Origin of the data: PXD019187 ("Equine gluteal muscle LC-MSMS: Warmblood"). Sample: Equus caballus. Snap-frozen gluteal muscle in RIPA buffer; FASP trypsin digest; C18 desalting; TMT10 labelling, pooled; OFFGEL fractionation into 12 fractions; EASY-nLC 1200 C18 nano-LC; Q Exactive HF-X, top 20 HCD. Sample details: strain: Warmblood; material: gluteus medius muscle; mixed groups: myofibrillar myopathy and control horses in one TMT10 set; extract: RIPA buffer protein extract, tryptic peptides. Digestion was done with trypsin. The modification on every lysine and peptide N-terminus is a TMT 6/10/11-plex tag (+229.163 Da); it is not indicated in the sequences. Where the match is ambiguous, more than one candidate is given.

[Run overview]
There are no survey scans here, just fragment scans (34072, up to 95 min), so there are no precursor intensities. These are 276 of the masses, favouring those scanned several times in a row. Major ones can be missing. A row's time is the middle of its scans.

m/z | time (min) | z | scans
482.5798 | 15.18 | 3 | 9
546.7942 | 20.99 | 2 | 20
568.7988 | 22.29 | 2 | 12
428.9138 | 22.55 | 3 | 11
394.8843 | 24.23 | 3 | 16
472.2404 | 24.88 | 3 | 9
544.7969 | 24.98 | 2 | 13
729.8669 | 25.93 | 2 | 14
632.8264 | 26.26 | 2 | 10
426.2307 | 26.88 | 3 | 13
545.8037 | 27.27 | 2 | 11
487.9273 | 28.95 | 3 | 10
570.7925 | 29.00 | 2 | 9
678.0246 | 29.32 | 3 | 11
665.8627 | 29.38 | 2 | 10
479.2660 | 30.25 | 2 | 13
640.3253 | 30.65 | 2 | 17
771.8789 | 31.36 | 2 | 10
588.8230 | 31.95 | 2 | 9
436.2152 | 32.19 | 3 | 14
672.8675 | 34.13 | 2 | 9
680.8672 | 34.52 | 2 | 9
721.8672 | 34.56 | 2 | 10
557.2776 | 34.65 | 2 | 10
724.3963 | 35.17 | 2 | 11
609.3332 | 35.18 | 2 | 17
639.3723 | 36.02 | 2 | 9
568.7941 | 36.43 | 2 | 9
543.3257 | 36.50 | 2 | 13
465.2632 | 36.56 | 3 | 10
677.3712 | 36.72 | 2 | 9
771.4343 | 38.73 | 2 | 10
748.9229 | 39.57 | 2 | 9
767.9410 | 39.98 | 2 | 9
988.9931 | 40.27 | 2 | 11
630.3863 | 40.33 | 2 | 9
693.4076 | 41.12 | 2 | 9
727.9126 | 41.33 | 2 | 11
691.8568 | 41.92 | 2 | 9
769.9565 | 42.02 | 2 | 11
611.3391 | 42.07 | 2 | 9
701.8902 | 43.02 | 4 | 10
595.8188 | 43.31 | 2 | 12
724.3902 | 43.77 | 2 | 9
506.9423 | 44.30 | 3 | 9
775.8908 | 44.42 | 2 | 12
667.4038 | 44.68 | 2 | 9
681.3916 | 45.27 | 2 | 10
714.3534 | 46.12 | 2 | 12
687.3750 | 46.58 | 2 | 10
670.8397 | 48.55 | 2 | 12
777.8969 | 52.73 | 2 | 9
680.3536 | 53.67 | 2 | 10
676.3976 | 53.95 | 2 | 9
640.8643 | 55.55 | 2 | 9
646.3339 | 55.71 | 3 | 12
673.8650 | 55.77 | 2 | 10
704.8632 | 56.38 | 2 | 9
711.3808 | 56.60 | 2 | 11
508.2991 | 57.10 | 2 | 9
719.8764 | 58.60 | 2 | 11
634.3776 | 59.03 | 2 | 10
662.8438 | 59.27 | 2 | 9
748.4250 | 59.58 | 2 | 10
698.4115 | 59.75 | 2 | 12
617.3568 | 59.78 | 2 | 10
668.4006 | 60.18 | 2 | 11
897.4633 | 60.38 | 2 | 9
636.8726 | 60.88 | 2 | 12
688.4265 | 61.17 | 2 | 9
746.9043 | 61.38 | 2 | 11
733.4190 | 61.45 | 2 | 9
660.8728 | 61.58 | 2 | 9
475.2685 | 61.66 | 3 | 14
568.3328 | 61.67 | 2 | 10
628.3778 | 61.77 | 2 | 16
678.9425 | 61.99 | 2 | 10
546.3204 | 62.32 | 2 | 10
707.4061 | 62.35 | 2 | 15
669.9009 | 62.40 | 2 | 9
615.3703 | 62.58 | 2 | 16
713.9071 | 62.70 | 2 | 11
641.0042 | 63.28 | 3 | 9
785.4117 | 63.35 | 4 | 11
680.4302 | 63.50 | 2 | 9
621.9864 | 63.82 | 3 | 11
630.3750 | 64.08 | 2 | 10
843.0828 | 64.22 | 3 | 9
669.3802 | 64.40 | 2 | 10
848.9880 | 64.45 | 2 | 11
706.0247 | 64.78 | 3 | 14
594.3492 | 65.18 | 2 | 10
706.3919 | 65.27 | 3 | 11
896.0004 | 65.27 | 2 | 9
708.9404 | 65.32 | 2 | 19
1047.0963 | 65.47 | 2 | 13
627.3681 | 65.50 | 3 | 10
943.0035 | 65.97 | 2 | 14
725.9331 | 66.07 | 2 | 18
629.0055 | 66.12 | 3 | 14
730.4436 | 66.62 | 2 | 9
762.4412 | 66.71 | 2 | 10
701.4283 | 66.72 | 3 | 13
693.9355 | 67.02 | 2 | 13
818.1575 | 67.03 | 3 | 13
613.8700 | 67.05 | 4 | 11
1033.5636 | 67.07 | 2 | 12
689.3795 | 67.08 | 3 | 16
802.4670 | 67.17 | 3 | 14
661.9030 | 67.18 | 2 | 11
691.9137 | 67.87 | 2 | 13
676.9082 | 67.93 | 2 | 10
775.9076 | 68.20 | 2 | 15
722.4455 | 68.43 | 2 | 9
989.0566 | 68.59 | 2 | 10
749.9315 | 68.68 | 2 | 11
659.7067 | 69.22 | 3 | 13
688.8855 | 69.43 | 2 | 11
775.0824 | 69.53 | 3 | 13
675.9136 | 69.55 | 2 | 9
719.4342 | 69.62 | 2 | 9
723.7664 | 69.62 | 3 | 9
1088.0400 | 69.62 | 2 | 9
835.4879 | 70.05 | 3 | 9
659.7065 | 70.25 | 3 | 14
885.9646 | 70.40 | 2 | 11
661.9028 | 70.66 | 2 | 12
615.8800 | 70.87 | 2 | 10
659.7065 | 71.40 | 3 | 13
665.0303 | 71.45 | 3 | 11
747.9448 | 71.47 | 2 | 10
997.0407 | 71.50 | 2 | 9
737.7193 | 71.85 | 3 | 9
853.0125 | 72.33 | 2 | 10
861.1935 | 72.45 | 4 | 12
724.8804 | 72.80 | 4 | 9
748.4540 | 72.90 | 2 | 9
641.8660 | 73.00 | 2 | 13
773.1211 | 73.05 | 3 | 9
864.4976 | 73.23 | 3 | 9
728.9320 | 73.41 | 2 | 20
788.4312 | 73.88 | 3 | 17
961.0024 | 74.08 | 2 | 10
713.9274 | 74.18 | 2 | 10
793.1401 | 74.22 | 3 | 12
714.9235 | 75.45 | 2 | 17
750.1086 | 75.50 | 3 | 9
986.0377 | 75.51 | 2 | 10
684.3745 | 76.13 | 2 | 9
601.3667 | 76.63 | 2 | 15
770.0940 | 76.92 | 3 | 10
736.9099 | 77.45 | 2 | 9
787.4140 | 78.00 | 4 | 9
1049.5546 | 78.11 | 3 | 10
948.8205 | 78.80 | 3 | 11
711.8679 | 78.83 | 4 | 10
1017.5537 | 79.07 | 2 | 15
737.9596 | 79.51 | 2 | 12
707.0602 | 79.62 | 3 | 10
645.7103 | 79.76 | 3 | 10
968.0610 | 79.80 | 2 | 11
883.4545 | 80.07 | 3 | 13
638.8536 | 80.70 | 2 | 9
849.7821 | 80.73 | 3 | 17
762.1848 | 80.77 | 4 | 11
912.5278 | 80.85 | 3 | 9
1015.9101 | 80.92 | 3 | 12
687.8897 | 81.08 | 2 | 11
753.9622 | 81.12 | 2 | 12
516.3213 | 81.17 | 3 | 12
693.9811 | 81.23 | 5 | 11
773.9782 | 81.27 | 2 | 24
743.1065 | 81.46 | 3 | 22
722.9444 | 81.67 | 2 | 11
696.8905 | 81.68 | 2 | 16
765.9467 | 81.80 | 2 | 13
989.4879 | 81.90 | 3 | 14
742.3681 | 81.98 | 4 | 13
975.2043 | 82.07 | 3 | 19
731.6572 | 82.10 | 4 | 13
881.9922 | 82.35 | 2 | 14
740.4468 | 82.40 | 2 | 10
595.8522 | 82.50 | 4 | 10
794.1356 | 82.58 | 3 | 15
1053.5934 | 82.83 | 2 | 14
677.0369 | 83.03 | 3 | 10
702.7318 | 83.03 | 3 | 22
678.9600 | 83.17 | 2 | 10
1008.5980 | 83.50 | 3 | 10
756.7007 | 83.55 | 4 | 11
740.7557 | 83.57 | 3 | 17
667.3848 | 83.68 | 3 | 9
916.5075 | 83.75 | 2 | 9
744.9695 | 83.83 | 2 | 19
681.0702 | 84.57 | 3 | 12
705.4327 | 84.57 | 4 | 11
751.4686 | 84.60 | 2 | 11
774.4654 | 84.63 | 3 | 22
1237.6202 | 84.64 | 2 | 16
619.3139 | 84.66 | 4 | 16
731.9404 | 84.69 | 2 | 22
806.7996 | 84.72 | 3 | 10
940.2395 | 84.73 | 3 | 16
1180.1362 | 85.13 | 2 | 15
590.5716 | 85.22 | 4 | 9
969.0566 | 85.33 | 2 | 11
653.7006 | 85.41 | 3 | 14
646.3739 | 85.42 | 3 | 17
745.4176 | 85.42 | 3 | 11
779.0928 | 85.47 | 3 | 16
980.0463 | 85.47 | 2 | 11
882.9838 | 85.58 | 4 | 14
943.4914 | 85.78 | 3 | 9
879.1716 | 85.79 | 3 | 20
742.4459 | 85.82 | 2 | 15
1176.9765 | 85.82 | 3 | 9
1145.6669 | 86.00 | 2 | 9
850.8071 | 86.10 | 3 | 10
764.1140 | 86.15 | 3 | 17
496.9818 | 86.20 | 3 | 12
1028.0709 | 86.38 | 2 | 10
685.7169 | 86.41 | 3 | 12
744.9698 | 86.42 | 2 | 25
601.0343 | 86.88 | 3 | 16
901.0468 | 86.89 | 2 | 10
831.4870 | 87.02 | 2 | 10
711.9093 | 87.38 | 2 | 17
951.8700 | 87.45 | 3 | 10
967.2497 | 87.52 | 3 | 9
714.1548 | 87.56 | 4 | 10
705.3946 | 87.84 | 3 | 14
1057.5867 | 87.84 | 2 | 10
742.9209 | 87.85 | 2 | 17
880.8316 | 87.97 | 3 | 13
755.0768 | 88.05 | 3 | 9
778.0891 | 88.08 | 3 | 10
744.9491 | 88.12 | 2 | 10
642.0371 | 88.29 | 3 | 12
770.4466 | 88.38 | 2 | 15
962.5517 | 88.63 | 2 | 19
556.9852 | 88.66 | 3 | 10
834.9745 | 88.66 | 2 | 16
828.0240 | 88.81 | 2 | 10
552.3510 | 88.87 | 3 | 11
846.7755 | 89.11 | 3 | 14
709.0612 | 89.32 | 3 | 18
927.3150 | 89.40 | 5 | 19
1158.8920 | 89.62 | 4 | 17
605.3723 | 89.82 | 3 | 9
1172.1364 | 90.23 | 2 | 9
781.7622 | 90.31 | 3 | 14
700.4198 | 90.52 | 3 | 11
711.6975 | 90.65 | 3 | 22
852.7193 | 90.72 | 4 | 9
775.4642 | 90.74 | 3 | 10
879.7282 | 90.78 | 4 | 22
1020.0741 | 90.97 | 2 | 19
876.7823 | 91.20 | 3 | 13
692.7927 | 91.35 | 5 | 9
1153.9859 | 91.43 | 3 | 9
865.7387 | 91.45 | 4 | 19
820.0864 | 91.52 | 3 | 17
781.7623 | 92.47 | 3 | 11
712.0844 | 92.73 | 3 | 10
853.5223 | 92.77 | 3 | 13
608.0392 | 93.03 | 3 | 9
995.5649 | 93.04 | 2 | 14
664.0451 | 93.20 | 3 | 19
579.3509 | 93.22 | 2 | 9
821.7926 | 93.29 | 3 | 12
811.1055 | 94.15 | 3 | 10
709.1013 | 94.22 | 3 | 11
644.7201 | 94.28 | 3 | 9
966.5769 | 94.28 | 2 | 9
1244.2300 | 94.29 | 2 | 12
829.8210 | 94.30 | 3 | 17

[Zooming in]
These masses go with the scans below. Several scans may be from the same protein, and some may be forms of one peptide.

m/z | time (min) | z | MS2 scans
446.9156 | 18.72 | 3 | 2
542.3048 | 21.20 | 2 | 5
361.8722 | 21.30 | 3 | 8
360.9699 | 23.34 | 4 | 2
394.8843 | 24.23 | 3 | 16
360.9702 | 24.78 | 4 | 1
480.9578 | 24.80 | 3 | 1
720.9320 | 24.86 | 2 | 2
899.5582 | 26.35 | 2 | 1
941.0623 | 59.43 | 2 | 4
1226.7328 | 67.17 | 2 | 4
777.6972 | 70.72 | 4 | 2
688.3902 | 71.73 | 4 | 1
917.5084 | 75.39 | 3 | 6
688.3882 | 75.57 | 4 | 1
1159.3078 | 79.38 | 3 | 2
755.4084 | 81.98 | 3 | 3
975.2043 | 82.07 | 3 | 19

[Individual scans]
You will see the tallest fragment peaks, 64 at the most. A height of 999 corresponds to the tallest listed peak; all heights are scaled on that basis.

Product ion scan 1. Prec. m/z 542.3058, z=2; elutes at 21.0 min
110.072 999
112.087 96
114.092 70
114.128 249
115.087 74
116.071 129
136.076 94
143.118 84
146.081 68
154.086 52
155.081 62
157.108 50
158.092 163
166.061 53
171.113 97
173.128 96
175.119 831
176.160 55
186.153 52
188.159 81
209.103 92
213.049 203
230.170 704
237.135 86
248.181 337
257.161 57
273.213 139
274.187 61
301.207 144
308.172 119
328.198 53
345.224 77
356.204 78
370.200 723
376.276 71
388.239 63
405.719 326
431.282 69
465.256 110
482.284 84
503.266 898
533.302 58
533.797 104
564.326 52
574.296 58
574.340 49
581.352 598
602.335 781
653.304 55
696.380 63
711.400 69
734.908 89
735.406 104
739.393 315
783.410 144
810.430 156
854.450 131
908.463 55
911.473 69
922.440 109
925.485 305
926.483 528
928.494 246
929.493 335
Likeliest peptide: ASDVHAVR
Confidence: 99%
Marked peaks:
* 110.072 = immonium H
* 112.087 = immonium R-NH3
* 143.118 = int AV-CO
* 157.108 = y1-H2O+
* 158.092 = y1-NH3+
* 171.113 = int AV
* 175.119 = y1+
* 209.103 = int HA
* 230.170 = cleaved tag
* 237.135 = int VH
* 257.161 = y2-NH3+
* 273.213 = a1+
* 274.187 = y2+
* 301.207 = b1+
* 308.172 = int VHA
* 328.198 = y3-NH3+
* 345.224 = y3+
* 370.200 = b5++
* 388.239 = b2+
* 405.719 = b6++
* 465.256 = y4-NH3+
* 482.284 = y4+
* 503.266 = b3+
* 533.302 = parent-H2O++
* 533.797 = parent-NH3++
* 564.326 = y5-NH3+
* 574.340 = a4+
* 581.352 = y5+
* 602.335 = b4+
* 696.380 = y6+
* 711.400 = a5+
* 739.393 = b5+
* 783.410 = y7+
* 810.430 = b6+

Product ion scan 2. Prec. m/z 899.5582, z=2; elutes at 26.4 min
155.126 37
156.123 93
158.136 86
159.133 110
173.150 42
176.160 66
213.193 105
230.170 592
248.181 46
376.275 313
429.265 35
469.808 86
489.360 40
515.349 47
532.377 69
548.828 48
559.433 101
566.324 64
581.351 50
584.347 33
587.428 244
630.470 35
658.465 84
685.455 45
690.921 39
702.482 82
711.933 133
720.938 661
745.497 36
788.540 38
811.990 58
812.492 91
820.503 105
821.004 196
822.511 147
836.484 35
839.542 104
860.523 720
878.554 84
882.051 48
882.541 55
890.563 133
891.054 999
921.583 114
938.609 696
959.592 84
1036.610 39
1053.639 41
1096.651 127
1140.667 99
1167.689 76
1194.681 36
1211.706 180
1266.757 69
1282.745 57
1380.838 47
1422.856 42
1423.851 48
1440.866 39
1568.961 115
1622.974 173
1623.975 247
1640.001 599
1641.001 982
Likeliest peptide: KASDVHAVRK
Confidence: 99%
Marked peaks:
* 230.170 = cleaved tag
* 376.275 = y1+
* 469.808 = y6++
* 515.349 = y2-NH3+
* 532.377 = y2+
* 548.828 = b6++
* 559.433 = a1+
* 584.347 = b7++
* 587.428 = b1+
* 630.470 = a2+
* 658.465 = b2+
* 685.455 = y4-NH3+
* 702.482 = y4+
* 711.933 = b9++
* 745.497 = b3+
* 822.511 = y5-NH3+
* 839.542 = y5+
* 860.523 = b4+
* 890.563 = parent-H2O++
* 891.054 = parent-NH3++
* 921.583 = y6-NH3+
* 938.609 = y6+
* 959.592 = b5+
* 1036.610 = y7-NH3+
* 1053.639 = y7+
* 1096.651 = b6+
* 1140.667 = y8+
* 1167.689 = b7+
* 1194.681 = y9-NH3+
* 1211.706 = y9+
* 1266.757 = b8+
* 1422.856 = b9+
* 1423.851 = b9+ iso1

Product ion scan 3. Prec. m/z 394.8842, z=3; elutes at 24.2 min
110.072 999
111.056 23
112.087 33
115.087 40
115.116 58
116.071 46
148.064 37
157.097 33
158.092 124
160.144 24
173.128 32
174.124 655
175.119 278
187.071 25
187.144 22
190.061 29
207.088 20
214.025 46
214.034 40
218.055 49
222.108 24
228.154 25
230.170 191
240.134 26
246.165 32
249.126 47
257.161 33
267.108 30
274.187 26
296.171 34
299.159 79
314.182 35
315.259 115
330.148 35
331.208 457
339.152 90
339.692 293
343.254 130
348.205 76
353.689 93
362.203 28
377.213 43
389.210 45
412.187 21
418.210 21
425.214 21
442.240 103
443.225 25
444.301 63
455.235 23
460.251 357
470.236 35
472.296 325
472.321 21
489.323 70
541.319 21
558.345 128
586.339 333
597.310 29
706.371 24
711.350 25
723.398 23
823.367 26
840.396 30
Likeliest peptide: IENHEGVR
Confidence: 99%
Marked peaks:
* 110.072 = immonium H
* 112.087 = immonium R-NH3
* 157.097 = int GV
* 158.092 = y1-NH3+
* 175.119 = y1+
* 187.071 = int EG
* 230.170 = cleaved tag
* 257.161 = y2-NH3+
* 267.108 = int HE
* 274.187 = y2+
* 299.159 = y5++
* 314.182 = y3-NH3+
* 315.259 = a1+
* 331.208 = y3+
* 343.254 = b1+
* 353.689 = b4-NH3++
* 362.203 = b4++
* 389.210 = parent-NH3+++
* 412.187 = y7-NH3++
* 418.210 = b5-NH3++
* 442.240 = y4-H2O+
* 443.225 = y4-NH3+
* 444.301 = a2+
* 455.235 = b6++
* 460.251 = y4+
* 472.296 = b2+
* 558.345 = a3+
* 586.339 = b3+
* 597.310 = y5+
* 706.371 = b4-NH3+
* 711.350 = y6+
* 723.398 = b4+
* 823.367 = y7-NH3+
* 840.396 = y7+

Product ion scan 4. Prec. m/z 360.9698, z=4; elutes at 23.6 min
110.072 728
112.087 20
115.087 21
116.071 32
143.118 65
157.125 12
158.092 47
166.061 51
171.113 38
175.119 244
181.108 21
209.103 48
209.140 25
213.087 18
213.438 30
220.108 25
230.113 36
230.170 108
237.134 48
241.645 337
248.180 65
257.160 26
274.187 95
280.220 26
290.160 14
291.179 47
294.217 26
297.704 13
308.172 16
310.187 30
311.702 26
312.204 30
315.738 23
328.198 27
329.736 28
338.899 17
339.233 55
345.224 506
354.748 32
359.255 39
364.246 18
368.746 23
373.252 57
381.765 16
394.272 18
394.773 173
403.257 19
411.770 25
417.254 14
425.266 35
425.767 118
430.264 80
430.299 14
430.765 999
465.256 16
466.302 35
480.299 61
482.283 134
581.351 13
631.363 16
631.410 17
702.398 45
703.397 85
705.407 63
Relative to scan 2, the neutral mass is about 357.25 Da lighter. Moved by the same mass, divided by the ion's charge: that scan's y2+ to 175.119 (y1+ here), y4+ to 345.224 (y3+ here), y5+ to 482.283 (y4+ here), y6+ to 581.351 (y5+ here), y6++ to 291.179 (y5++ here).
Likeliest peptide: KASDVHAVR
Confidence: 99%
Marked peaks:
* 110.072 = immonium H
* 112.087 = immonium R-NH3
* 143.118 = int AV-CO
* 158.092 = y1-NH3+
* 171.113 = int AV
* 175.119 = y1+
* 181.108 = int HA-CO
* 209.103 = int HA
* 209.140 = int VH-CO
* 230.170 = cleaved tag
* 237.134 = int VH
* 241.645 = y4++
* 257.160 = y2-NH3+
* 274.187 = y2+
* 291.179 = y5++
* 294.217 = b1++
* 308.172 = int VHA
* 328.198 = y3-NH3+
* 329.736 = b2++
* 345.224 = y3+
* 364.246 = b3-H2O++
* 373.252 = b3++
* 430.765 = b4++
* 465.256 = y4-NH3+
* 480.299 = b5++
* 482.283 = y4+
* 581.351 = y5+

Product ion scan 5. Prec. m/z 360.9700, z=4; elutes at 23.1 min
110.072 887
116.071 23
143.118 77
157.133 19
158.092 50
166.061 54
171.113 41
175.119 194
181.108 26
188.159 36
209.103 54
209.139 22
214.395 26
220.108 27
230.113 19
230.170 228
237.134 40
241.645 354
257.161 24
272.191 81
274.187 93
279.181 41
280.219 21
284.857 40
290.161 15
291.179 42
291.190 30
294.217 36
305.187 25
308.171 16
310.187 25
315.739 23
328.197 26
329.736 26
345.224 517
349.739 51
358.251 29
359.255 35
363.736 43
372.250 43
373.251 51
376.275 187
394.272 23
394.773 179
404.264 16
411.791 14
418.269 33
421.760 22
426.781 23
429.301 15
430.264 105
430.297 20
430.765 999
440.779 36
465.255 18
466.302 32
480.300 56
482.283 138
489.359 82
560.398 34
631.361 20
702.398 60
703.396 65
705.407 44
The same precursor as scan 4. Shared peaks include that scan's b4++, b5++, y1+, y2+, y3+, y4+, y4++ and y5++.
Likeliest peptide: KASDVHAVR
Confidence: 99%
Marked peaks:
* 110.072 = immonium H
* 143.118 = int AV-CO
* 158.092 = y1-NH3+
* 171.113 = int AV
* 175.119 = y1+
* 181.108 = int HA-CO
* 209.103 = int HA
* 209.139 = int VH-CO
* 230.170 = cleaved tag
* 237.134 = int VH
* 241.645 = y4++
* 257.161 = y2-NH3+
* 274.187 = y2+
* 291.179 = y5++
* 294.217 = b1++
* 308.171 = int VHA
* 328.197 = y3-NH3+
* 329.736 = b2++
* 345.224 = y3+
* 373.251 = b3++
* 421.760 = b4-H2O++
* 430.765 = b4++
* 465.255 = y4-NH3+
* 480.300 = b5++
* 482.283 = y4+

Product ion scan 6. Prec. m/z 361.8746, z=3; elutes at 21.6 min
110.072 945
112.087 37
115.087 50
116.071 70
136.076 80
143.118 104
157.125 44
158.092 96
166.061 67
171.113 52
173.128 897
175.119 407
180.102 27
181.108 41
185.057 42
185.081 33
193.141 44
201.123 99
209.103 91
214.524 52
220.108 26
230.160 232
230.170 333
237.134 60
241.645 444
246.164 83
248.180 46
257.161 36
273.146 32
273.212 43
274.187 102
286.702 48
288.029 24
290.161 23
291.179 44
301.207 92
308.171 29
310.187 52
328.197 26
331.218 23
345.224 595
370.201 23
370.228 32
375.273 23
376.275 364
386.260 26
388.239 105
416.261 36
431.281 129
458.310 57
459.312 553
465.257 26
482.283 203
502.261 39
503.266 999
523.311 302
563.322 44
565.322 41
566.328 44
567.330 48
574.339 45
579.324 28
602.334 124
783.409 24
The same neutral mass as scan 1, at another charge. The peaks in common include that scan's b3+, b4+, b5++, y1+, y2+, y3+, y4+ and y7+.
Likeliest peptide: ASDVHAVR
Confidence: 99%
Marked peaks:
* 110.072 = immonium H
* 112.087 = immonium R-NH3
* 143.118 = int AV-CO
* 158.092 = y1-NH3+
* 171.113 = int AV
* 175.119 = y1+
* 181.108 = int HA-CO
* 209.103 = int HA
* 230.170 = cleaved tag
* 237.134 = int VH
* 241.645 = y4++
* 257.161 = y2-NH3+
* 273.212 = a1+
* 274.187 = y2+
* 291.179 = y5++
* 301.207 = b1+
* 308.171 = int VHA
* 328.197 = y3-NH3+
* 345.224 = y3+
* 370.201 = b5++
* 370.228 = b2-H2O+
* 388.239 = b2+
* 465.257 = y4-NH3+
* 482.283 = y4+
* 503.266 = b3+
* 574.339 = a4+
* 602.334 = b4+
* 783.409 = y7+

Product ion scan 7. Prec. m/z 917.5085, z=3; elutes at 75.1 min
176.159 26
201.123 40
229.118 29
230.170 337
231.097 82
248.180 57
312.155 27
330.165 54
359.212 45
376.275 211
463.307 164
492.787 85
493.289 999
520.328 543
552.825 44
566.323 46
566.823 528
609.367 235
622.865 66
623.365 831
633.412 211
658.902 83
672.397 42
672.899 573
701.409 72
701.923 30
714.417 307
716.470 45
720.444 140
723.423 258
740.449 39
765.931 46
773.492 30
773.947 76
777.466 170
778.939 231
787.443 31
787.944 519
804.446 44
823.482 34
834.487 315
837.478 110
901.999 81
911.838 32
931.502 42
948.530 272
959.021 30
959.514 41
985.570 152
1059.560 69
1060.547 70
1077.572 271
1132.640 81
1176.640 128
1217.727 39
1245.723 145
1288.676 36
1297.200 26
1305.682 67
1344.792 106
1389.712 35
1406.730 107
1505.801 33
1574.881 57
Likeliest peptide: EKGPDFLVTEVENGGSLGSK
Confidence: 99%
Marked peaks:
* 201.123 = int VT
* 229.118 = int EV
* 230.170 = cleaved tag
* 231.097 = int TE
* 312.155 = int VTE-H2O
* 330.165 = int VTE
* 359.212 = b1+
* 376.275 = y1+
* 463.307 = y2+
* 493.289 = b5++
* 520.328 = y3+
* 566.823 = b6++
* 623.365 = b7++
* 633.412 = y4+
* 672.899 = b8++
* 714.417 = b9-H2O++
* 716.470 = b2+
* 720.444 = y5+
* 723.423 = b9++
* 773.492 = b3+
* 777.466 = y6+
* 778.939 = b10-H2O++
* 787.944 = b10++
* 834.487 = y7+
* 837.478 = b11++
* 901.999 = b12++
* 911.838 = parent-NH3+++
* 931.502 = y8-NH3+
* 948.530 = y8+
* 959.021 = b13++
* 959.514 = b13++ iso1
* 985.570 = b5+
* 1059.560 = b16++
* 1060.547 = y9-NH3+
* 1077.572 = y9+
* 1132.640 = b6+
* 1176.640 = y10+
* 1217.727 = a7+
* 1245.723 = b7+
* 1305.682 = y11+
* 1344.792 = b8+
* 1389.712 = y12-NH3+
* 1406.730 = y12+
* 1505.801 = y13+
* 1574.881 = b10+

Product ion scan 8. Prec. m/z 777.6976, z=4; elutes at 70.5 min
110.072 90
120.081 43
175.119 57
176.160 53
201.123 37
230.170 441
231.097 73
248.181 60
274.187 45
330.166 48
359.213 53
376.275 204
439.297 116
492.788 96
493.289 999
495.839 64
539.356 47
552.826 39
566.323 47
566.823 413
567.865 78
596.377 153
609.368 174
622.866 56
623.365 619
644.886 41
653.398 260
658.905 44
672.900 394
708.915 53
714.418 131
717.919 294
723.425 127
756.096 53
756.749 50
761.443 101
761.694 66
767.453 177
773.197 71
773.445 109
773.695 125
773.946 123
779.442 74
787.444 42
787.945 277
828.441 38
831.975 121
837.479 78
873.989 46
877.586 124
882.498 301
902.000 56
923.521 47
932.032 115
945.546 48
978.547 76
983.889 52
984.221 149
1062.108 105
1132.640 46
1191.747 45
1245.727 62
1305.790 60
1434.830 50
Against scan 7, this peptide measures about 357.26 Da heavier. Shared peaks include scan 7's b7+, b7++, b8++, b9++, b10++, b11++, b12++ and y1+. Moved by the same mass: that scan's y3+ to 877.586 (y4+ here), y7+ to 1191.747 (y8+ here), y8+ to 1305.790 (y9+ here), y9+ to 1434.830 (y10+ here).
Likeliest peptide: EKGPDFLVTEVENGGSLGSKK
Confidence: 99%
Marked peaks:
* 120.081 = immonium F
* 201.123 = int VT
* 230.170 = cleaved tag
* 231.097 = int TE
* 330.166 = int VTE
* 359.213 = b1+
* 376.275 = y1+
* 439.297 = y4++
* 493.289 = b5++
* 495.839 = y5++
* 539.356 = y6++
* 566.823 = b6++
* 567.865 = y7++
* 596.377 = y8++
* 623.365 = b7++
* 644.886 = y9-NH3++
* 653.398 = y9++
* 672.900 = b8++
* 708.915 = y10-H2O++
* 714.418 = b9-H2O++
* 717.919 = y10++
* 723.425 = b9++
* 767.453 = y11++
* 773.197 = parent-H2O++++
* 773.445 = parent-NH3++++
* 773.695 = parent-NH3++++ iso1
* 773.946 = parent-NH3++++ iso2
* 787.945 = b10++
* 831.975 = y12++
* 837.479 = b11++
* 873.989 = y13-NH3++
* 877.586 = y4+
* 882.498 = y13++
* 902.000 = b12++
* 923.521 = y14-NH3++
* 932.032 = y14++
* 1062.108 = y16++
* 1132.640 = b6+
* 1191.747 = y8+
* 1245.727 = b7+
* 1305.790 = y9+
* 1434.830 = y10+

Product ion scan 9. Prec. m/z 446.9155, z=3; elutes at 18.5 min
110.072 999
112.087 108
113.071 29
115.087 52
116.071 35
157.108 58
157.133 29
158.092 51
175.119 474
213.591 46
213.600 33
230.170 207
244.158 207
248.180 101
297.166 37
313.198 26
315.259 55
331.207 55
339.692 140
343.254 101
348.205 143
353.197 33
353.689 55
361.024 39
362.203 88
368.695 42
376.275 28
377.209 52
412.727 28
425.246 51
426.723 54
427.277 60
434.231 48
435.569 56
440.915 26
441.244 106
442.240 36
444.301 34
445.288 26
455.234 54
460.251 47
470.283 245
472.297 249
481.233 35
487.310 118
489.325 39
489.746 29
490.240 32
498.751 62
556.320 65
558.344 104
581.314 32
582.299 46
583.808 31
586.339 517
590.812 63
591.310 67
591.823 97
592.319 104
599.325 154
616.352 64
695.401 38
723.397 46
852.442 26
Compared with scan 3, the neutral mass is about 156.09 Da heavier. Recurring here: that scan's b1+, b2+, b3+, b4+, b4++, b6++ and y1+. Moved by the same mass, divided by the ion's charge: scan 3's y3+ to 487.310 (y4+ here), y4+ to 616.352 (y5+ here), y5++ to 377.209 (y6++ here).
Likeliest peptide: IENHEGVRR
Confidence: 99%
Marked peaks:
* 110.072 = immonium H
* 112.087 = immonium R-NH3
* 157.108 = y1-H2O+
* 158.092 = y1-NH3+
* 175.119 = y1+
* 230.170 = cleaved tag
* 244.158 = y4++
* 313.198 = int GVR
* 315.259 = a1+
* 343.254 = b1+
* 353.197 = b4-H2O++
* 353.689 = b4-NH3++
* 362.203 = b4++
* 368.695 = y6-NH3++
* 377.209 = y6++
* 426.723 = b5++
* 434.231 = y7++
* 440.915 = parent-H2O+++
* 441.244 = parent-NH3+++
* 442.240 = int EGVR
* 444.301 = a2+
* 455.234 = b6++
* 470.283 = y4-NH3+
* 472.297 = b2+
* 487.310 = y4+
* 489.746 = y8-H2O++
* 490.240 = y8-NH3++
* 498.751 = y8++
* 558.344 = a3+
* 586.339 = b3+
* 599.325 = y5-NH3+
* 616.352 = y5+
* 695.401 = a4+
* 723.397 = b4+
* 852.442 = b5+

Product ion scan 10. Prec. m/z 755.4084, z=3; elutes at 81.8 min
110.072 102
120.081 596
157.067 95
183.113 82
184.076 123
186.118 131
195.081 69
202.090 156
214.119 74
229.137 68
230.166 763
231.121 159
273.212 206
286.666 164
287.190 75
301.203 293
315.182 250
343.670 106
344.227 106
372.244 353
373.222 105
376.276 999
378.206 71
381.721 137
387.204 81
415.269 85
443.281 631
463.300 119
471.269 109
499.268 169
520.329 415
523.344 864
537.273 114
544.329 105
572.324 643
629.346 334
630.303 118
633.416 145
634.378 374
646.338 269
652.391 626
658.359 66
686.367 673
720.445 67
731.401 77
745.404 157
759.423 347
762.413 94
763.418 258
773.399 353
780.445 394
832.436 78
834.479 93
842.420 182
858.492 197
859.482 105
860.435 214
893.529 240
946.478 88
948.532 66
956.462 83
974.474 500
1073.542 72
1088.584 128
Relative to scan 7, the neutral mass is about 486.30 Da lighter. Shared peaks include that scan's y1+, y3+, y4+, y5+, y7+ and y8+. Shifted by that mass: that scan's b3+ to 287.190 (b1+ here), b5+ to 499.268 (b3+ here), b6+ to 646.338 (b4+ here), b7+ to 759.423 (b5+ here), b8+ to 858.492 (b6+ here).
Likeliest peptide: GPDFLVTEVENGGSLGSK
Confidence: 99%
Marked peaks:
* 120.081 = immonium F
* 287.190 = b1+
* 376.276 = y1+
* 499.268 = b3+
* 520.329 = y3+
* 633.416 = y4+
* 646.338 = b4+
* 720.445 = y5+
* 759.423 = b5+
* 834.479 = y7+
* 858.492 = b6+
* 948.532 = y8+
* 1088.584 = b8+

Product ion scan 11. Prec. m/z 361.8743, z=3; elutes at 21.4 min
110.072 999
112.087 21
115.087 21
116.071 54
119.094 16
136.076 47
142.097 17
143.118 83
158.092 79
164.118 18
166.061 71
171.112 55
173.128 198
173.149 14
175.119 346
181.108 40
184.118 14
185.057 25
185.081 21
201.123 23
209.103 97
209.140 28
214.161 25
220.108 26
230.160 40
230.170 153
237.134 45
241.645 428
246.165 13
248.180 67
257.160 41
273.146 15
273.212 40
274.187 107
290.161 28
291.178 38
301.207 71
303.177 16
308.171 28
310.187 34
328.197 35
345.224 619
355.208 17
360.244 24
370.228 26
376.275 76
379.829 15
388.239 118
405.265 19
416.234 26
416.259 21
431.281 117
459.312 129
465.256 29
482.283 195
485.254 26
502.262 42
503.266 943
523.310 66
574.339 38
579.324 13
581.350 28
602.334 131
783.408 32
The same precursor as scan 6 and at about the same time. Shared peaks include that scan's b4+, y1+, y2+, y3+, y4+, y4++, y5++ and y7+.
Likeliest peptide: ASDVHAVR
Confidence: 99%
Marked peaks:
* 110.072 = immonium H
* 112.087 = immonium R-NH3
* 143.118 = int AV-CO
* 158.092 = y1-NH3+
* 171.112 = int AV
* 175.119 = y1+
* 181.108 = int HA-CO
* 209.103 = int HA
* 209.140 = int VH-CO
* 230.170 = cleaved tag
* 237.134 = int VH
* 241.645 = y4++
* 257.160 = y2-NH3+
* 273.212 = a1+
* 274.187 = y2+
* 291.178 = y5++
* 301.207 = b1+
* 308.171 = int VHA
* 328.197 = y3-NH3+
* 345.224 = y3+
* 360.244 = a2+
* 370.228 = b2-H2O+
* 388.239 = b2+
* 465.256 = y4-NH3+
* 482.283 = y4+
* 485.254 = b3-H2O+
* 503.266 = b3+
* 574.339 = a4+
* 581.350 = y5+
* 602.334 = b4+
* 783.408 = y7+

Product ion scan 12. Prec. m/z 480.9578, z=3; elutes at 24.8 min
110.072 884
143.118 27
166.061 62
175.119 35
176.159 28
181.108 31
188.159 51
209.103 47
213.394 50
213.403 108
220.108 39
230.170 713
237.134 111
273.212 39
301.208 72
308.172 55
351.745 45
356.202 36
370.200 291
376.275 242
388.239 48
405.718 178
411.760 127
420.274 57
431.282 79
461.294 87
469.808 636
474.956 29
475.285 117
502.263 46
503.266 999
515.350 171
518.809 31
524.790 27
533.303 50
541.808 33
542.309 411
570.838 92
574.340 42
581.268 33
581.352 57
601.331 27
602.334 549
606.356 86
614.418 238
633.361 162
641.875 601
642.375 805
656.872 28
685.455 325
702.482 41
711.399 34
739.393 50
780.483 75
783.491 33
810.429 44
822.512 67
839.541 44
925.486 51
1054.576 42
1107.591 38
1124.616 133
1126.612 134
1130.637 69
Relative to scan 6, this peptide measures about 357.25 Da heavier. Recurring here: that scan's b1+, b2+, b3+, b4+ and b5++. Shifted by that mass, divided by the ion's charge: that scan's y3+ to 702.482 (y4+ here), y4+ to 839.541 (y5+ here), y4++ to 420.274 (y5++ here), y5++ to 469.808 (y6++ here).
Likeliest peptide: ASDVHAVRK
Confidence: 99%
Marked peaks:
* 110.072 = immonium H
* 181.108 = int HA-CO
* 209.103 = int HA
* 230.170 = cleaved tag
* 237.134 = int VH
* 273.212 = a1+
* 301.208 = b1+
* 308.172 = int VHA
* 351.745 = y4++
* 370.200 = b5++
* 376.275 = y1+
* 388.239 = b2+
* 405.718 = b6++
* 411.760 = y5-NH3++
* 420.274 = y5++
* 461.294 = y6-NH3++
* 469.808 = y6++
* 474.956 = parent-H2O+++
* 475.285 = parent-NH3+++
* 503.266 = b3+
* 515.350 = y2-NH3+
* 518.809 = y7-NH3++
* 524.790 = b8-NH3++
* 533.303 = b8++
* 570.838 = y8++
* 574.340 = a4+
* 602.334 = b4+
* 614.418 = y3-NH3+
* 685.455 = y4-NH3+
* 702.482 = y4+
* 711.399 = a5+
* 739.393 = b5+
* 810.429 = b6+
* 822.512 = y5-NH3+
* 839.541 = y5+

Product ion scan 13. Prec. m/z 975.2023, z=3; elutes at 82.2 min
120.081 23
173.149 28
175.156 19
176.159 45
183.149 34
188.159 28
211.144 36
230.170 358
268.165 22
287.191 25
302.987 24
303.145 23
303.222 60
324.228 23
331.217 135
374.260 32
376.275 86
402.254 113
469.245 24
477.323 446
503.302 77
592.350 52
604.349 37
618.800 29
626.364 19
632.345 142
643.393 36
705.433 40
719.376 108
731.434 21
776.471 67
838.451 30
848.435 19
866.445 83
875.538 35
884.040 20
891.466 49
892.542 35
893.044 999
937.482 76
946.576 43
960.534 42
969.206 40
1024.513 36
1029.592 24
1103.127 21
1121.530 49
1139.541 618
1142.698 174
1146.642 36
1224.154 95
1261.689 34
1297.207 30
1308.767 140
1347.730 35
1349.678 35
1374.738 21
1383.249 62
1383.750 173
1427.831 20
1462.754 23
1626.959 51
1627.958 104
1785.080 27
Likeliest peptide: TATESFASDPILYRPVAVALDTK
Confidence: 99%
Marked peaks:
* 120.081 = immonium F
* 183.149 = int PI-CO
* 211.144 = int PI
* 230.170 = cleaved tag
* 268.165 = int PVA
* 303.222 = a1+
* 324.228 = int PIL
* 331.217 = b1+
* 374.260 = a2+
* 376.275 = y1+
* 402.254 = b2+
* 477.323 = y2+
* 503.302 = b3+
* 592.350 = y3+
* 604.349 = a4+
* 632.345 = b4+
* 643.393 = int PILYR
* 705.433 = y4+
* 719.376 = b5+
* 731.434 = y11++
* 776.471 = y5+
* 838.451 = a6+
* 848.435 = b6-H2O+
* 866.445 = b6+
* 875.538 = y6+
* 884.040 = y14-H2O++
* 891.466 = b14++
* 893.044 = y14++
* 937.482 = b7+
* 946.576 = y7+
* 969.206 = parent-H2O+++
* 1024.513 = b8+
* 1029.592 = y17++
* 1103.127 = y18++
* 1121.530 = b9-H2O+
* 1139.541 = b9+
* 1142.698 = y9+
* 1146.642 = y19++
* 1224.154 = b21++
* 1261.689 = y21++
* 1297.207 = y22++
* 1349.678 = b11+
* 1462.754 = b12+
* 1785.080 = y14+

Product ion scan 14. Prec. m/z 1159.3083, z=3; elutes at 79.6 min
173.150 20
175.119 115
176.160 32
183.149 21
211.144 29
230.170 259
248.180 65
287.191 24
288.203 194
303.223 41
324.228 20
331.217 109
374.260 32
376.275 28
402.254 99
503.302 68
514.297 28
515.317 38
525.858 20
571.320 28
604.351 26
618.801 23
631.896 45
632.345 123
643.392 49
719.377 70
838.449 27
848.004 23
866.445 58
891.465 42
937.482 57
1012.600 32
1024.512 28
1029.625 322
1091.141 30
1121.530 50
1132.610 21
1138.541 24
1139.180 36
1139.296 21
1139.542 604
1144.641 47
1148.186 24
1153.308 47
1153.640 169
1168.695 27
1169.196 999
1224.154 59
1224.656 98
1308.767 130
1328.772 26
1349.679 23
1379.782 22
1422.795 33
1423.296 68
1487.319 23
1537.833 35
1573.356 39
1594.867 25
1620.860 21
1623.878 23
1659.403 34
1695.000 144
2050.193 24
Relative to scan 13, the neutral mass is about 552.32 Da heavier. The peaks in common include scan 13's b5+, b6+, b7+, b8+, b9+, b11+, b14++ and b21++. Moved by the same mass, divided by the ion's charge: scan 13's y2+ to 1029.625 (y7+ here), y5+ to 1328.772 (y10+ here), y9+ to 1695.000 (y14+ here), y14++ to 1169.196 (y19++ here), y19++ to 1422.795 (y24++ here).
Likeliest peptide: TATESFASDPILYRPVAVALDTKGPEIR
Confidence: 99%
Marked peaks:
* 175.119 = y1+
* 183.149 = int PI-CO
* 211.144 = int PI
* 230.170 = cleaved tag
* 288.203 = y2+
* 303.223 = a1+
* 324.228 = int PIL
* 331.217 = b1+
* 374.260 = a2+
* 402.254 = b2+
* 503.302 = b3+
* 514.297 = y4+
* 515.317 = y7++
* 571.320 = y5+
* 604.351 = a4+
* 632.345 = b4+
* 643.392 = int PILYR
* 719.377 = b5+
* 838.449 = a6+
* 848.004 = y14++
* 866.445 = b6+
* 891.465 = b14++
* 937.482 = b7+
* 1012.600 = y7-NH3+
* 1024.512 = b8+
* 1029.625 = y7+
* 1121.530 = b9-H2O+
* 1139.542 = b9+
* 1153.308 = parent-H2O+++
* 1153.640 = parent-NH3+++
* 1169.196 = y19++
* 1224.154 = b21++
* 1224.656 = b21++ iso1
* 1328.772 = y10+
* 1349.679 = b11+
* 1422.795 = y24++
* 1423.296 = y24++ iso1
* 1487.319 = y25++
* 1537.833 = y26++
* 1573.356 = y27++
* 1594.867 = b26++
* 1695.000 = y14+

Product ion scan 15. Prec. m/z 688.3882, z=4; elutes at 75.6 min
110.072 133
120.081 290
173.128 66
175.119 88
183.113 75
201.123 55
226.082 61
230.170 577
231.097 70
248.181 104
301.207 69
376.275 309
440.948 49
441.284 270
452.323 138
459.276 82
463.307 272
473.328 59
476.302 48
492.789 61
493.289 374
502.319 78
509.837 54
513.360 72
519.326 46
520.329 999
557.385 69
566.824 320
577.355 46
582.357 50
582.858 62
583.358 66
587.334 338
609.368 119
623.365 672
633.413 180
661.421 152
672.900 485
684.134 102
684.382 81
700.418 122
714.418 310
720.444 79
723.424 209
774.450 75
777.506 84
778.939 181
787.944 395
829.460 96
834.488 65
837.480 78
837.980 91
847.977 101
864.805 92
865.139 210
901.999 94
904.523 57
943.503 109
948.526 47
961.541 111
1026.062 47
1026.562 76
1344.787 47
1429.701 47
The same neutral mass as scan 7, at another charge and at about the same time. The peaks in common include that scan's b12++, y1+, y2+, y3+, y4+, y5+, y7+ and y8+.
Likeliest peptide: EKGPDFLVTEVENGGSLGSK
Confidence: 90%
Marked peaks:
* 120.081 = immonium F
* 173.128 = int VT-CO
* 183.113 = int VT-H2O
* 201.123 = int VT
* 230.170 = cleaved tag
* 231.097 = int TE
* 376.275 = y1+
* 463.307 = y2+
* 493.289 = b5++
* 502.319 = y3-H2O+
* 520.329 = y3+
* 566.824 = b6++
* 623.365 = b7++
* 633.413 = y4+
* 672.900 = b8++
* 684.134 = parent-NH3++++
* 684.382 = parent-NH3++++ iso1
* 714.418 = b9-H2O++
* 720.444 = y5+
* 723.424 = b9++
* 778.939 = b10-H2O++
* 787.944 = b10++
* 834.488 = y7+
* 837.480 = b11++
* 837.980 = b11++ iso1
* 901.999 = b12++
* 948.526 = y8+
* 1344.787 = b8+

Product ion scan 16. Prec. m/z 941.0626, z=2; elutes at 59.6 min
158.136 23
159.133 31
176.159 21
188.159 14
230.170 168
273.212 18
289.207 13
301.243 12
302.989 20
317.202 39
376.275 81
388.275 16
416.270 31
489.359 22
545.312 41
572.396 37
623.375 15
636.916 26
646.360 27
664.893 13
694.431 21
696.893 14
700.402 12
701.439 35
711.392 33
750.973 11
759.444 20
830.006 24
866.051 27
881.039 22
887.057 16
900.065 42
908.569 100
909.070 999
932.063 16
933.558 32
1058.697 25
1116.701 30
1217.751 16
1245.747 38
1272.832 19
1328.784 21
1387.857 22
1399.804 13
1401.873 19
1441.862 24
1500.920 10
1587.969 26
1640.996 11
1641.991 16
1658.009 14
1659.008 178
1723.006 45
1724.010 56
Likeliest peptide: SVETLKEM[Oxidation]IK
Confidence: 99%
Marked peaks:
* 230.170 = cleaved tag
* 289.207 = a1+
* 317.202 = b1+
* 376.275 = y1+
* 388.275 = a2+
* 416.270 = b2+
* 489.359 = y2+
* 545.312 = b3+
* 572.396 = y3-CH4SO+
* 623.375 = b7++
* 646.360 = b4+
* 696.893 = b8++
* 701.439 = y4-CH4SO+
* 759.444 = b5+
* 909.070 = parent-CH4SO++
* 932.063 = parent-H2O++
* 1058.697 = y5-CH4SO+
* 1116.701 = b6+
* 1217.751 = a7+
* 1245.747 = b7+
* 1272.832 = y7-CH4SO+
* 1328.784 = b8-CH4SO+
* 1401.873 = y8-CH4SO+
* 1441.862 = b9-CH4SO+

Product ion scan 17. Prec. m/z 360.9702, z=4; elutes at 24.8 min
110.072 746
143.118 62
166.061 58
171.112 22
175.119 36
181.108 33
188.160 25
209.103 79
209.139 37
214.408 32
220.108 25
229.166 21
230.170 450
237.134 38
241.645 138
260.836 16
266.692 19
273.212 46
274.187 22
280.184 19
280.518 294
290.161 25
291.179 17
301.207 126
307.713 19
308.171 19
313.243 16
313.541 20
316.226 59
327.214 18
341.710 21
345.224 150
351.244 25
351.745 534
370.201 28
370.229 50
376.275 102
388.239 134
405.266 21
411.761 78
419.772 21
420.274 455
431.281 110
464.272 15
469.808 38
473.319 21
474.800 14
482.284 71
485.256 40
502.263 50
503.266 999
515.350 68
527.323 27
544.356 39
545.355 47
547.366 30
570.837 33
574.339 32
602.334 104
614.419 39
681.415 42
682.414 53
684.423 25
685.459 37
Same neutral mass as scan 12, in a different charge state and at about the same time. The peaks in common include scan 12's b3+, b4+, b5++, y1+, y4++, y5++, y6++ and y8++.
Likeliest peptide: ASDVHAVRK
Confidence: 99%
Marked peaks:
* 110.072 = immonium H
* 143.118 = int AV-CO
* 171.112 = int AV
* 181.108 = int HA-CO
* 209.103 = int HA
* 209.139 = int VH-CO
* 230.170 = cleaved tag
* 237.134 = int VH
* 266.692 = y2++
* 273.212 = a1+
* 280.518 = y5+++
* 301.207 = b1+
* 307.713 = y3-NH3++
* 308.171 = int VHA
* 313.541 = y6+++
* 316.226 = y3++
* 327.214 = int AVR
* 351.745 = y4++
* 370.201 = b5++
* 370.229 = b2-H2O+
* 376.275 = y1+
* 388.239 = b2+
* 411.761 = y5-NH3++
* 420.274 = y5++
* 464.272 = int HAVR
* 469.808 = y6++
* 485.256 = b3-H2O+
* 503.266 = b3+
* 515.350 = y2-NH3+
* 527.323 = y7++
* 570.837 = y8++
* 574.339 = a4+
* 602.334 = b4+
* 614.419 = y3-NH3+
* 685.459 = y4-NH3+

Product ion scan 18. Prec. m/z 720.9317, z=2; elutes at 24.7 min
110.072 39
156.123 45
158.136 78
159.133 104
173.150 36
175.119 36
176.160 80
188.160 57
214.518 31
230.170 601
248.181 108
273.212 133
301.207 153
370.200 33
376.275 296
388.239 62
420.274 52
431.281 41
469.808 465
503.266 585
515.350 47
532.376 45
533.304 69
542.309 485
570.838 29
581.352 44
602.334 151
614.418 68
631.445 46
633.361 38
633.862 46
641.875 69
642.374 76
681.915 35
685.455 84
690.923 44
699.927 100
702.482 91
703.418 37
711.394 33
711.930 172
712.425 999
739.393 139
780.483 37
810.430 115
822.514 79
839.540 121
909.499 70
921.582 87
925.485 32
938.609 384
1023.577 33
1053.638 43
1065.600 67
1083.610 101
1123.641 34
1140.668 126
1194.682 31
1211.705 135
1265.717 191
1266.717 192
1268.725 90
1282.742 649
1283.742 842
Same neutral mass as scan 12, at another charge and at about the same time. Shared peaks include that scan's b6+, b8++, y1+, y4+, y5+, y5++, y6++ and y8++.
Likeliest peptide: ASDVHAVRK
Confidence: 99%
Marked peaks:
* 110.072 = immonium H
* 230.170 = cleaved tag
* 273.212 = a1+
* 301.207 = b1+
* 370.200 = b5++
* 376.275 = y1+
* 388.239 = b2+
* 420.274 = y5++
* 469.808 = y6++
* 503.266 = b3+
* 515.350 = y2-NH3+
* 532.376 = y2+
* 533.304 = b8++
* 570.838 = y8++
* 602.334 = b4+
* 614.418 = y3-NH3+
* 631.445 = y3+
* 685.455 = y4-NH3+
* 702.482 = y4+
* 711.394 = a5+
* 711.930 = parent-H2O++
* 712.425 = parent-NH3++
* 739.393 = b5+
* 810.430 = b6+
* 822.514 = y5-NH3+
* 839.540 = y5+
* 909.499 = b7+
* 921.582 = y6-NH3+
* 938.609 = y6+
* 1053.638 = y7+
* 1065.600 = b8+
* 1123.641 = y8-NH3+
* 1140.668 = y8+

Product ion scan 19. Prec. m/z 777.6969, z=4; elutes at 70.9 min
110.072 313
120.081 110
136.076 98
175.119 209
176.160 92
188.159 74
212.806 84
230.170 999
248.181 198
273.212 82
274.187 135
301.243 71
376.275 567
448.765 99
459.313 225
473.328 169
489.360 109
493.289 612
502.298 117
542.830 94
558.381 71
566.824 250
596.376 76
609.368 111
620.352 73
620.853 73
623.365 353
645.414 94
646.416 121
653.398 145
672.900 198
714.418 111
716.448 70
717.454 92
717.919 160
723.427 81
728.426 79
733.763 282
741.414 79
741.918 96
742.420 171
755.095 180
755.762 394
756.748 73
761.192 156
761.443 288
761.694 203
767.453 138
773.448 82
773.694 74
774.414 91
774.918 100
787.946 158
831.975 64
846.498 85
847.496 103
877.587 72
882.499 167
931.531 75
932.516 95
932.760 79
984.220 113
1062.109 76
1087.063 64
Same precursor as scan 8 and at about the same time. The peaks in common include scan 8's y4+, y8++, y9++, y10++, y11++, y12++, y13++ and y16++.
Likeliest peptide: EKGPDFLVTEVENGGSLGSKK
Confidence: 99%
Marked peaks:
* 120.081 = immonium F
* 230.170 = cleaved tag
* 376.275 = y1+
* 493.289 = b5++
* 566.824 = b6++
* 596.376 = y8++
* 623.365 = b7++
* 653.398 = y9++
* 672.900 = b8++
* 714.418 = b9-H2O++
* 717.919 = y10++
* 723.427 = b9++
* 767.453 = y11++
* 773.448 = parent-NH3++++
* 773.694 = parent-NH3++++ iso1
* 787.946 = b10++
* 831.975 = y12++
* 877.587 = y4+
* 882.499 = y13++
* 1062.109 = y16++

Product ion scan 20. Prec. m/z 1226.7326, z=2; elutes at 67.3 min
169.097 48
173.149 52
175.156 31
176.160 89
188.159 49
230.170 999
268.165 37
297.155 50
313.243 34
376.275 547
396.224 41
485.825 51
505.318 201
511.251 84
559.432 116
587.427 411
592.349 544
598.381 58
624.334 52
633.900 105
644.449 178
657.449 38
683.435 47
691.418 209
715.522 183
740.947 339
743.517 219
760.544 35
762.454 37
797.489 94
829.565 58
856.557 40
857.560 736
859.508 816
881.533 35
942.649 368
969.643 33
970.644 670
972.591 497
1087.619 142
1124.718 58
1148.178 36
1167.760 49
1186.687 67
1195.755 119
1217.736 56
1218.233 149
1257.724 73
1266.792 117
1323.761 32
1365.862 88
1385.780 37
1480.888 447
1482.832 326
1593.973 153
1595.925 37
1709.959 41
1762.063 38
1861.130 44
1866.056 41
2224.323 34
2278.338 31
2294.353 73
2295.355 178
Likeliest peptide: KGVNLPGAAVDLPAVSEK
Confidence: 99%
Marked peaks:
* 169.097 = int PA
* 230.170 = cleaved tag
* 268.165 = int LPG
* 297.155 = int PGAA
* 376.275 = y1+
* 396.224 = int PGAAV
* 505.318 = y2+
* 511.251 = int PGAAVD
* 559.432 = a1+
* 587.427 = b1+
* 592.349 = y3+
* 633.900 = b9++
* 644.449 = b2+
* 683.435 = b10++
* 691.418 = y4+
* 715.522 = a3+
* 740.947 = b11++
* 743.517 = b3+
* 762.454 = y5+
* 797.489 = b12++
* 829.565 = a4+
* 857.560 = b4+
* 859.508 = y6+
* 881.533 = b14++
* 942.649 = a5+
* 970.644 = b5+
* 972.591 = y7+
* 1087.619 = y8+
* 1124.718 = b7+
* 1167.760 = a8+
* 1186.687 = y9+
* 1195.755 = b8+
* 1217.736 = parent-H2O++
* 1218.233 = parent-NH3++
* 1257.724 = y10+
* 1266.792 = b9+
* 1365.862 = b10+
* 1385.780 = y12+
* 1480.888 = b11+
* 1482.832 = y13+
* 1593.973 = b12+
* 1595.925 = y14+
* 1709.959 = y15+
* 1762.063 = b14+
* 1861.130 = b15+
* 1866.056 = y17+

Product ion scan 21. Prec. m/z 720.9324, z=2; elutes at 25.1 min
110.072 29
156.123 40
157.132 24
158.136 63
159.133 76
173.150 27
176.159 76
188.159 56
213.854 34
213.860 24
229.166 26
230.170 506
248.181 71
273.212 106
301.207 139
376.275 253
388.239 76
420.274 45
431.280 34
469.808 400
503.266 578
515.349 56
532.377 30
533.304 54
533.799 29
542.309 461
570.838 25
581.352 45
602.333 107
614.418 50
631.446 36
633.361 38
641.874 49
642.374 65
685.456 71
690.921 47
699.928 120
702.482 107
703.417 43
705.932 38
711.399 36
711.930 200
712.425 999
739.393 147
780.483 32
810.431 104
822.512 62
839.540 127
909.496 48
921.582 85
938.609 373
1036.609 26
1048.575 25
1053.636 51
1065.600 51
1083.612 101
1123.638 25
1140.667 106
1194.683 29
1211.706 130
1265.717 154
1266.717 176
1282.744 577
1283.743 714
Same neutral mass as scan 12, in a different charge state and at about the same time. Recurring here: that scan's b6+, b8++, y1+, y4+, y5+, y5++, y6++ and y8++.
Likeliest peptide: ASDVHAVRK
Confidence: 99%
Marked peaks:
* 110.072 = immonium H
* 230.170 = cleaved tag
* 273.212 = a1+
* 301.207 = b1+
* 376.275 = y1+
* 388.239 = b2+
* 420.274 = y5++
* 469.808 = y6++
* 503.266 = b3+
* 515.349 = y2-NH3+
* 532.377 = y2+
* 533.304 = b8++
* 570.838 = y8++
* 602.333 = b4+
* 614.418 = y3-NH3+
* 631.446 = y3+
* 685.456 = y4-NH3+
* 702.482 = y4+
* 711.399 = a5+
* 711.930 = parent-H2O++
* 712.425 = parent-NH3++
* 739.393 = b5+
* 810.431 = b6+
* 822.512 = y5-NH3+
* 839.540 = y5+
* 909.496 = b7+
* 921.582 = y6-NH3+
* 938.609 = y6+
* 1036.609 = y7-NH3+
* 1048.575 = b8-NH3+
* 1053.636 = y7+
* 1065.600 = b8+
* 1123.638 = y8-NH3+
* 1140.667 = y8+

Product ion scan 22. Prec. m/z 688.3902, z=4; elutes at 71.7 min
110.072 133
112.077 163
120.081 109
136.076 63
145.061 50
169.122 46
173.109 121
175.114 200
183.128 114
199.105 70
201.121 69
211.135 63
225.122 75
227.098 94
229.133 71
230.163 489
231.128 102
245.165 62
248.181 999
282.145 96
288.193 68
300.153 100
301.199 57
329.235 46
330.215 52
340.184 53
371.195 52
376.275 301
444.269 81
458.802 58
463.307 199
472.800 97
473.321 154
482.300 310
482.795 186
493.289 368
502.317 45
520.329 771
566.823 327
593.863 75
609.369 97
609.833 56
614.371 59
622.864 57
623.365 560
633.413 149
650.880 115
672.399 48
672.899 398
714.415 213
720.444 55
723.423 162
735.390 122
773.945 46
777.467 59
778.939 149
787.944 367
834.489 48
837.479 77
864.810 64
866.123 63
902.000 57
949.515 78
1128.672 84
The same precursor as scan 15, but 4 min earlier. The peaks in common include scan 15's b11++, b12++, y1+, y2+, y3+, y4+, y5+ and y7+.
Likeliest peptide: EKGPDFLVTEVENGGSLGSK
Confidence: 90%
Marked peaks:
* 120.081 = immonium F
* 145.061 = int GS
* 201.121 = int VT
* 376.275 = y1+
* 463.307 = y2+
* 493.289 = b5++
* 502.317 = y3-H2O+
* 520.329 = y3+
* 566.823 = b6++
* 623.365 = b7++
* 633.413 = y4+
* 672.899 = b8++
* 714.415 = b9-H2O++
* 720.444 = y5+
* 723.423 = b9++
* 777.467 = y6+
* 778.939 = b10-H2O++
* 787.944 = b10++
* 834.489 = y7+
* 837.479 = b11++
* 902.000 = b12++

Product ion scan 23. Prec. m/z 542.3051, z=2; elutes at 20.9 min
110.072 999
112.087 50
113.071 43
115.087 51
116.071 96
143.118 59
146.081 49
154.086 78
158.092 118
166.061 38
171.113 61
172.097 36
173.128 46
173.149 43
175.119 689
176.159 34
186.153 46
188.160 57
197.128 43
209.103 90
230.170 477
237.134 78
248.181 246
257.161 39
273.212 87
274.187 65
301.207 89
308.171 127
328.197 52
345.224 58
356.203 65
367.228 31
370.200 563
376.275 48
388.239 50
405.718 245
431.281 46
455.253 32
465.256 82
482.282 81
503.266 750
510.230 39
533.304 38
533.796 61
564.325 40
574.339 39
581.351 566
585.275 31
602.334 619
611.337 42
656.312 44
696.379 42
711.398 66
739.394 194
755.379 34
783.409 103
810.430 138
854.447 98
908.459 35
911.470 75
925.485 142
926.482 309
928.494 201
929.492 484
Same precursor as scan 1 and at about the same time. Recurring here: scan 1's b6++, y1+, y2+, y3+, y4+, y5+, y6+ and y7+.
Likeliest peptide: ASDVHAVR
Confidence: 99%
Marked peaks:
* 110.072 = immonium H
* 112.087 = immonium R-NH3
* 143.118 = int AV-CO
* 158.092 = y1-NH3+
* 171.113 = int AV
* 175.119 = y1+
* 209.103 = int HA
* 230.170 = cleaved tag
* 237.134 = int VH
* 257.161 = y2-NH3+
* 273.212 = a1+
* 274.187 = y2+
* 301.207 = b1+
* 308.171 = int VHA
* 328.197 = y3-NH3+
* 345.224 = y3+
* 370.200 = b5++
* 388.239 = b2+
* 405.718 = b6++
* 455.253 = b7++
* 465.256 = y4-NH3+
* 482.282 = y4+
* 503.266 = b3+
* 533.304 = parent-H2O++
* 533.796 = parent-NH3++
* 564.325 = y5-NH3+
* 574.339 = a4+
* 581.351 = y5+
* 602.334 = b4+
* 696.379 = y6+
* 711.398 = a5+
* 739.394 = b5+
* 783.409 = y7+
* 810.430 = b6+

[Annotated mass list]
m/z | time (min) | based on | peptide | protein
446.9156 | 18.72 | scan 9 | IENHEGVRR | PKM
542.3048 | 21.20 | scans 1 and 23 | ASDVHAVR | PKM
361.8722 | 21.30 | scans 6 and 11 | ASDVHAVR | PKM
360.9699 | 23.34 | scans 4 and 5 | KASDVHAVR | PKM
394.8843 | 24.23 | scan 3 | IENHEGVR | PKM
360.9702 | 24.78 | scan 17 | ASDVHAVRK | PKM
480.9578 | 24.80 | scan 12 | ASDVHAVRK | PKM
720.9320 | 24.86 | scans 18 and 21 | ASDVHAVRK | PKM
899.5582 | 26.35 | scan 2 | KASDVHAVRK | PKM
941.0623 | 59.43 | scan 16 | SVETLKEM[Oxidation]IK | PKM
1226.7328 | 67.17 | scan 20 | KGVNLPGAAVDLPAVSEK | PKM
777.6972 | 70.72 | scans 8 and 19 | EKGPDFLVTEVENGGSLGSKK | PKM
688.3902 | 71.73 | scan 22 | EKGPDFLVTEVENGGSLGSK | PKM
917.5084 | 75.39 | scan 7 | EKGPDFLVTEVENGGSLGSK | PKM
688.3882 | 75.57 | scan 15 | EKGPDFLVTEVENGGSLGSK | PKM
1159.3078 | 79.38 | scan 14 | TATESFASDPILYRPVAVALDTKGPEIR | PKM
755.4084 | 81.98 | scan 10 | GPDFLVTEVENGGSLGSK | PKM
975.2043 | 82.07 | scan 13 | TATESFASDPILYRPVAVALDTK | PKM

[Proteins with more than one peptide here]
- Scans 1, 2, 3, 4, 5, 6, 7, 8, 9, 10, 11, 12, 13, 14, 15, 16, 17, 18, 19, 20, 21, 22 and 23: 13 peptides of Pyruvate kinase (PKM, A0A5F5PZ03). These scans cover residues 123-132, 159-186, 253-290, 313-322 and 337-345 of its 597 residues.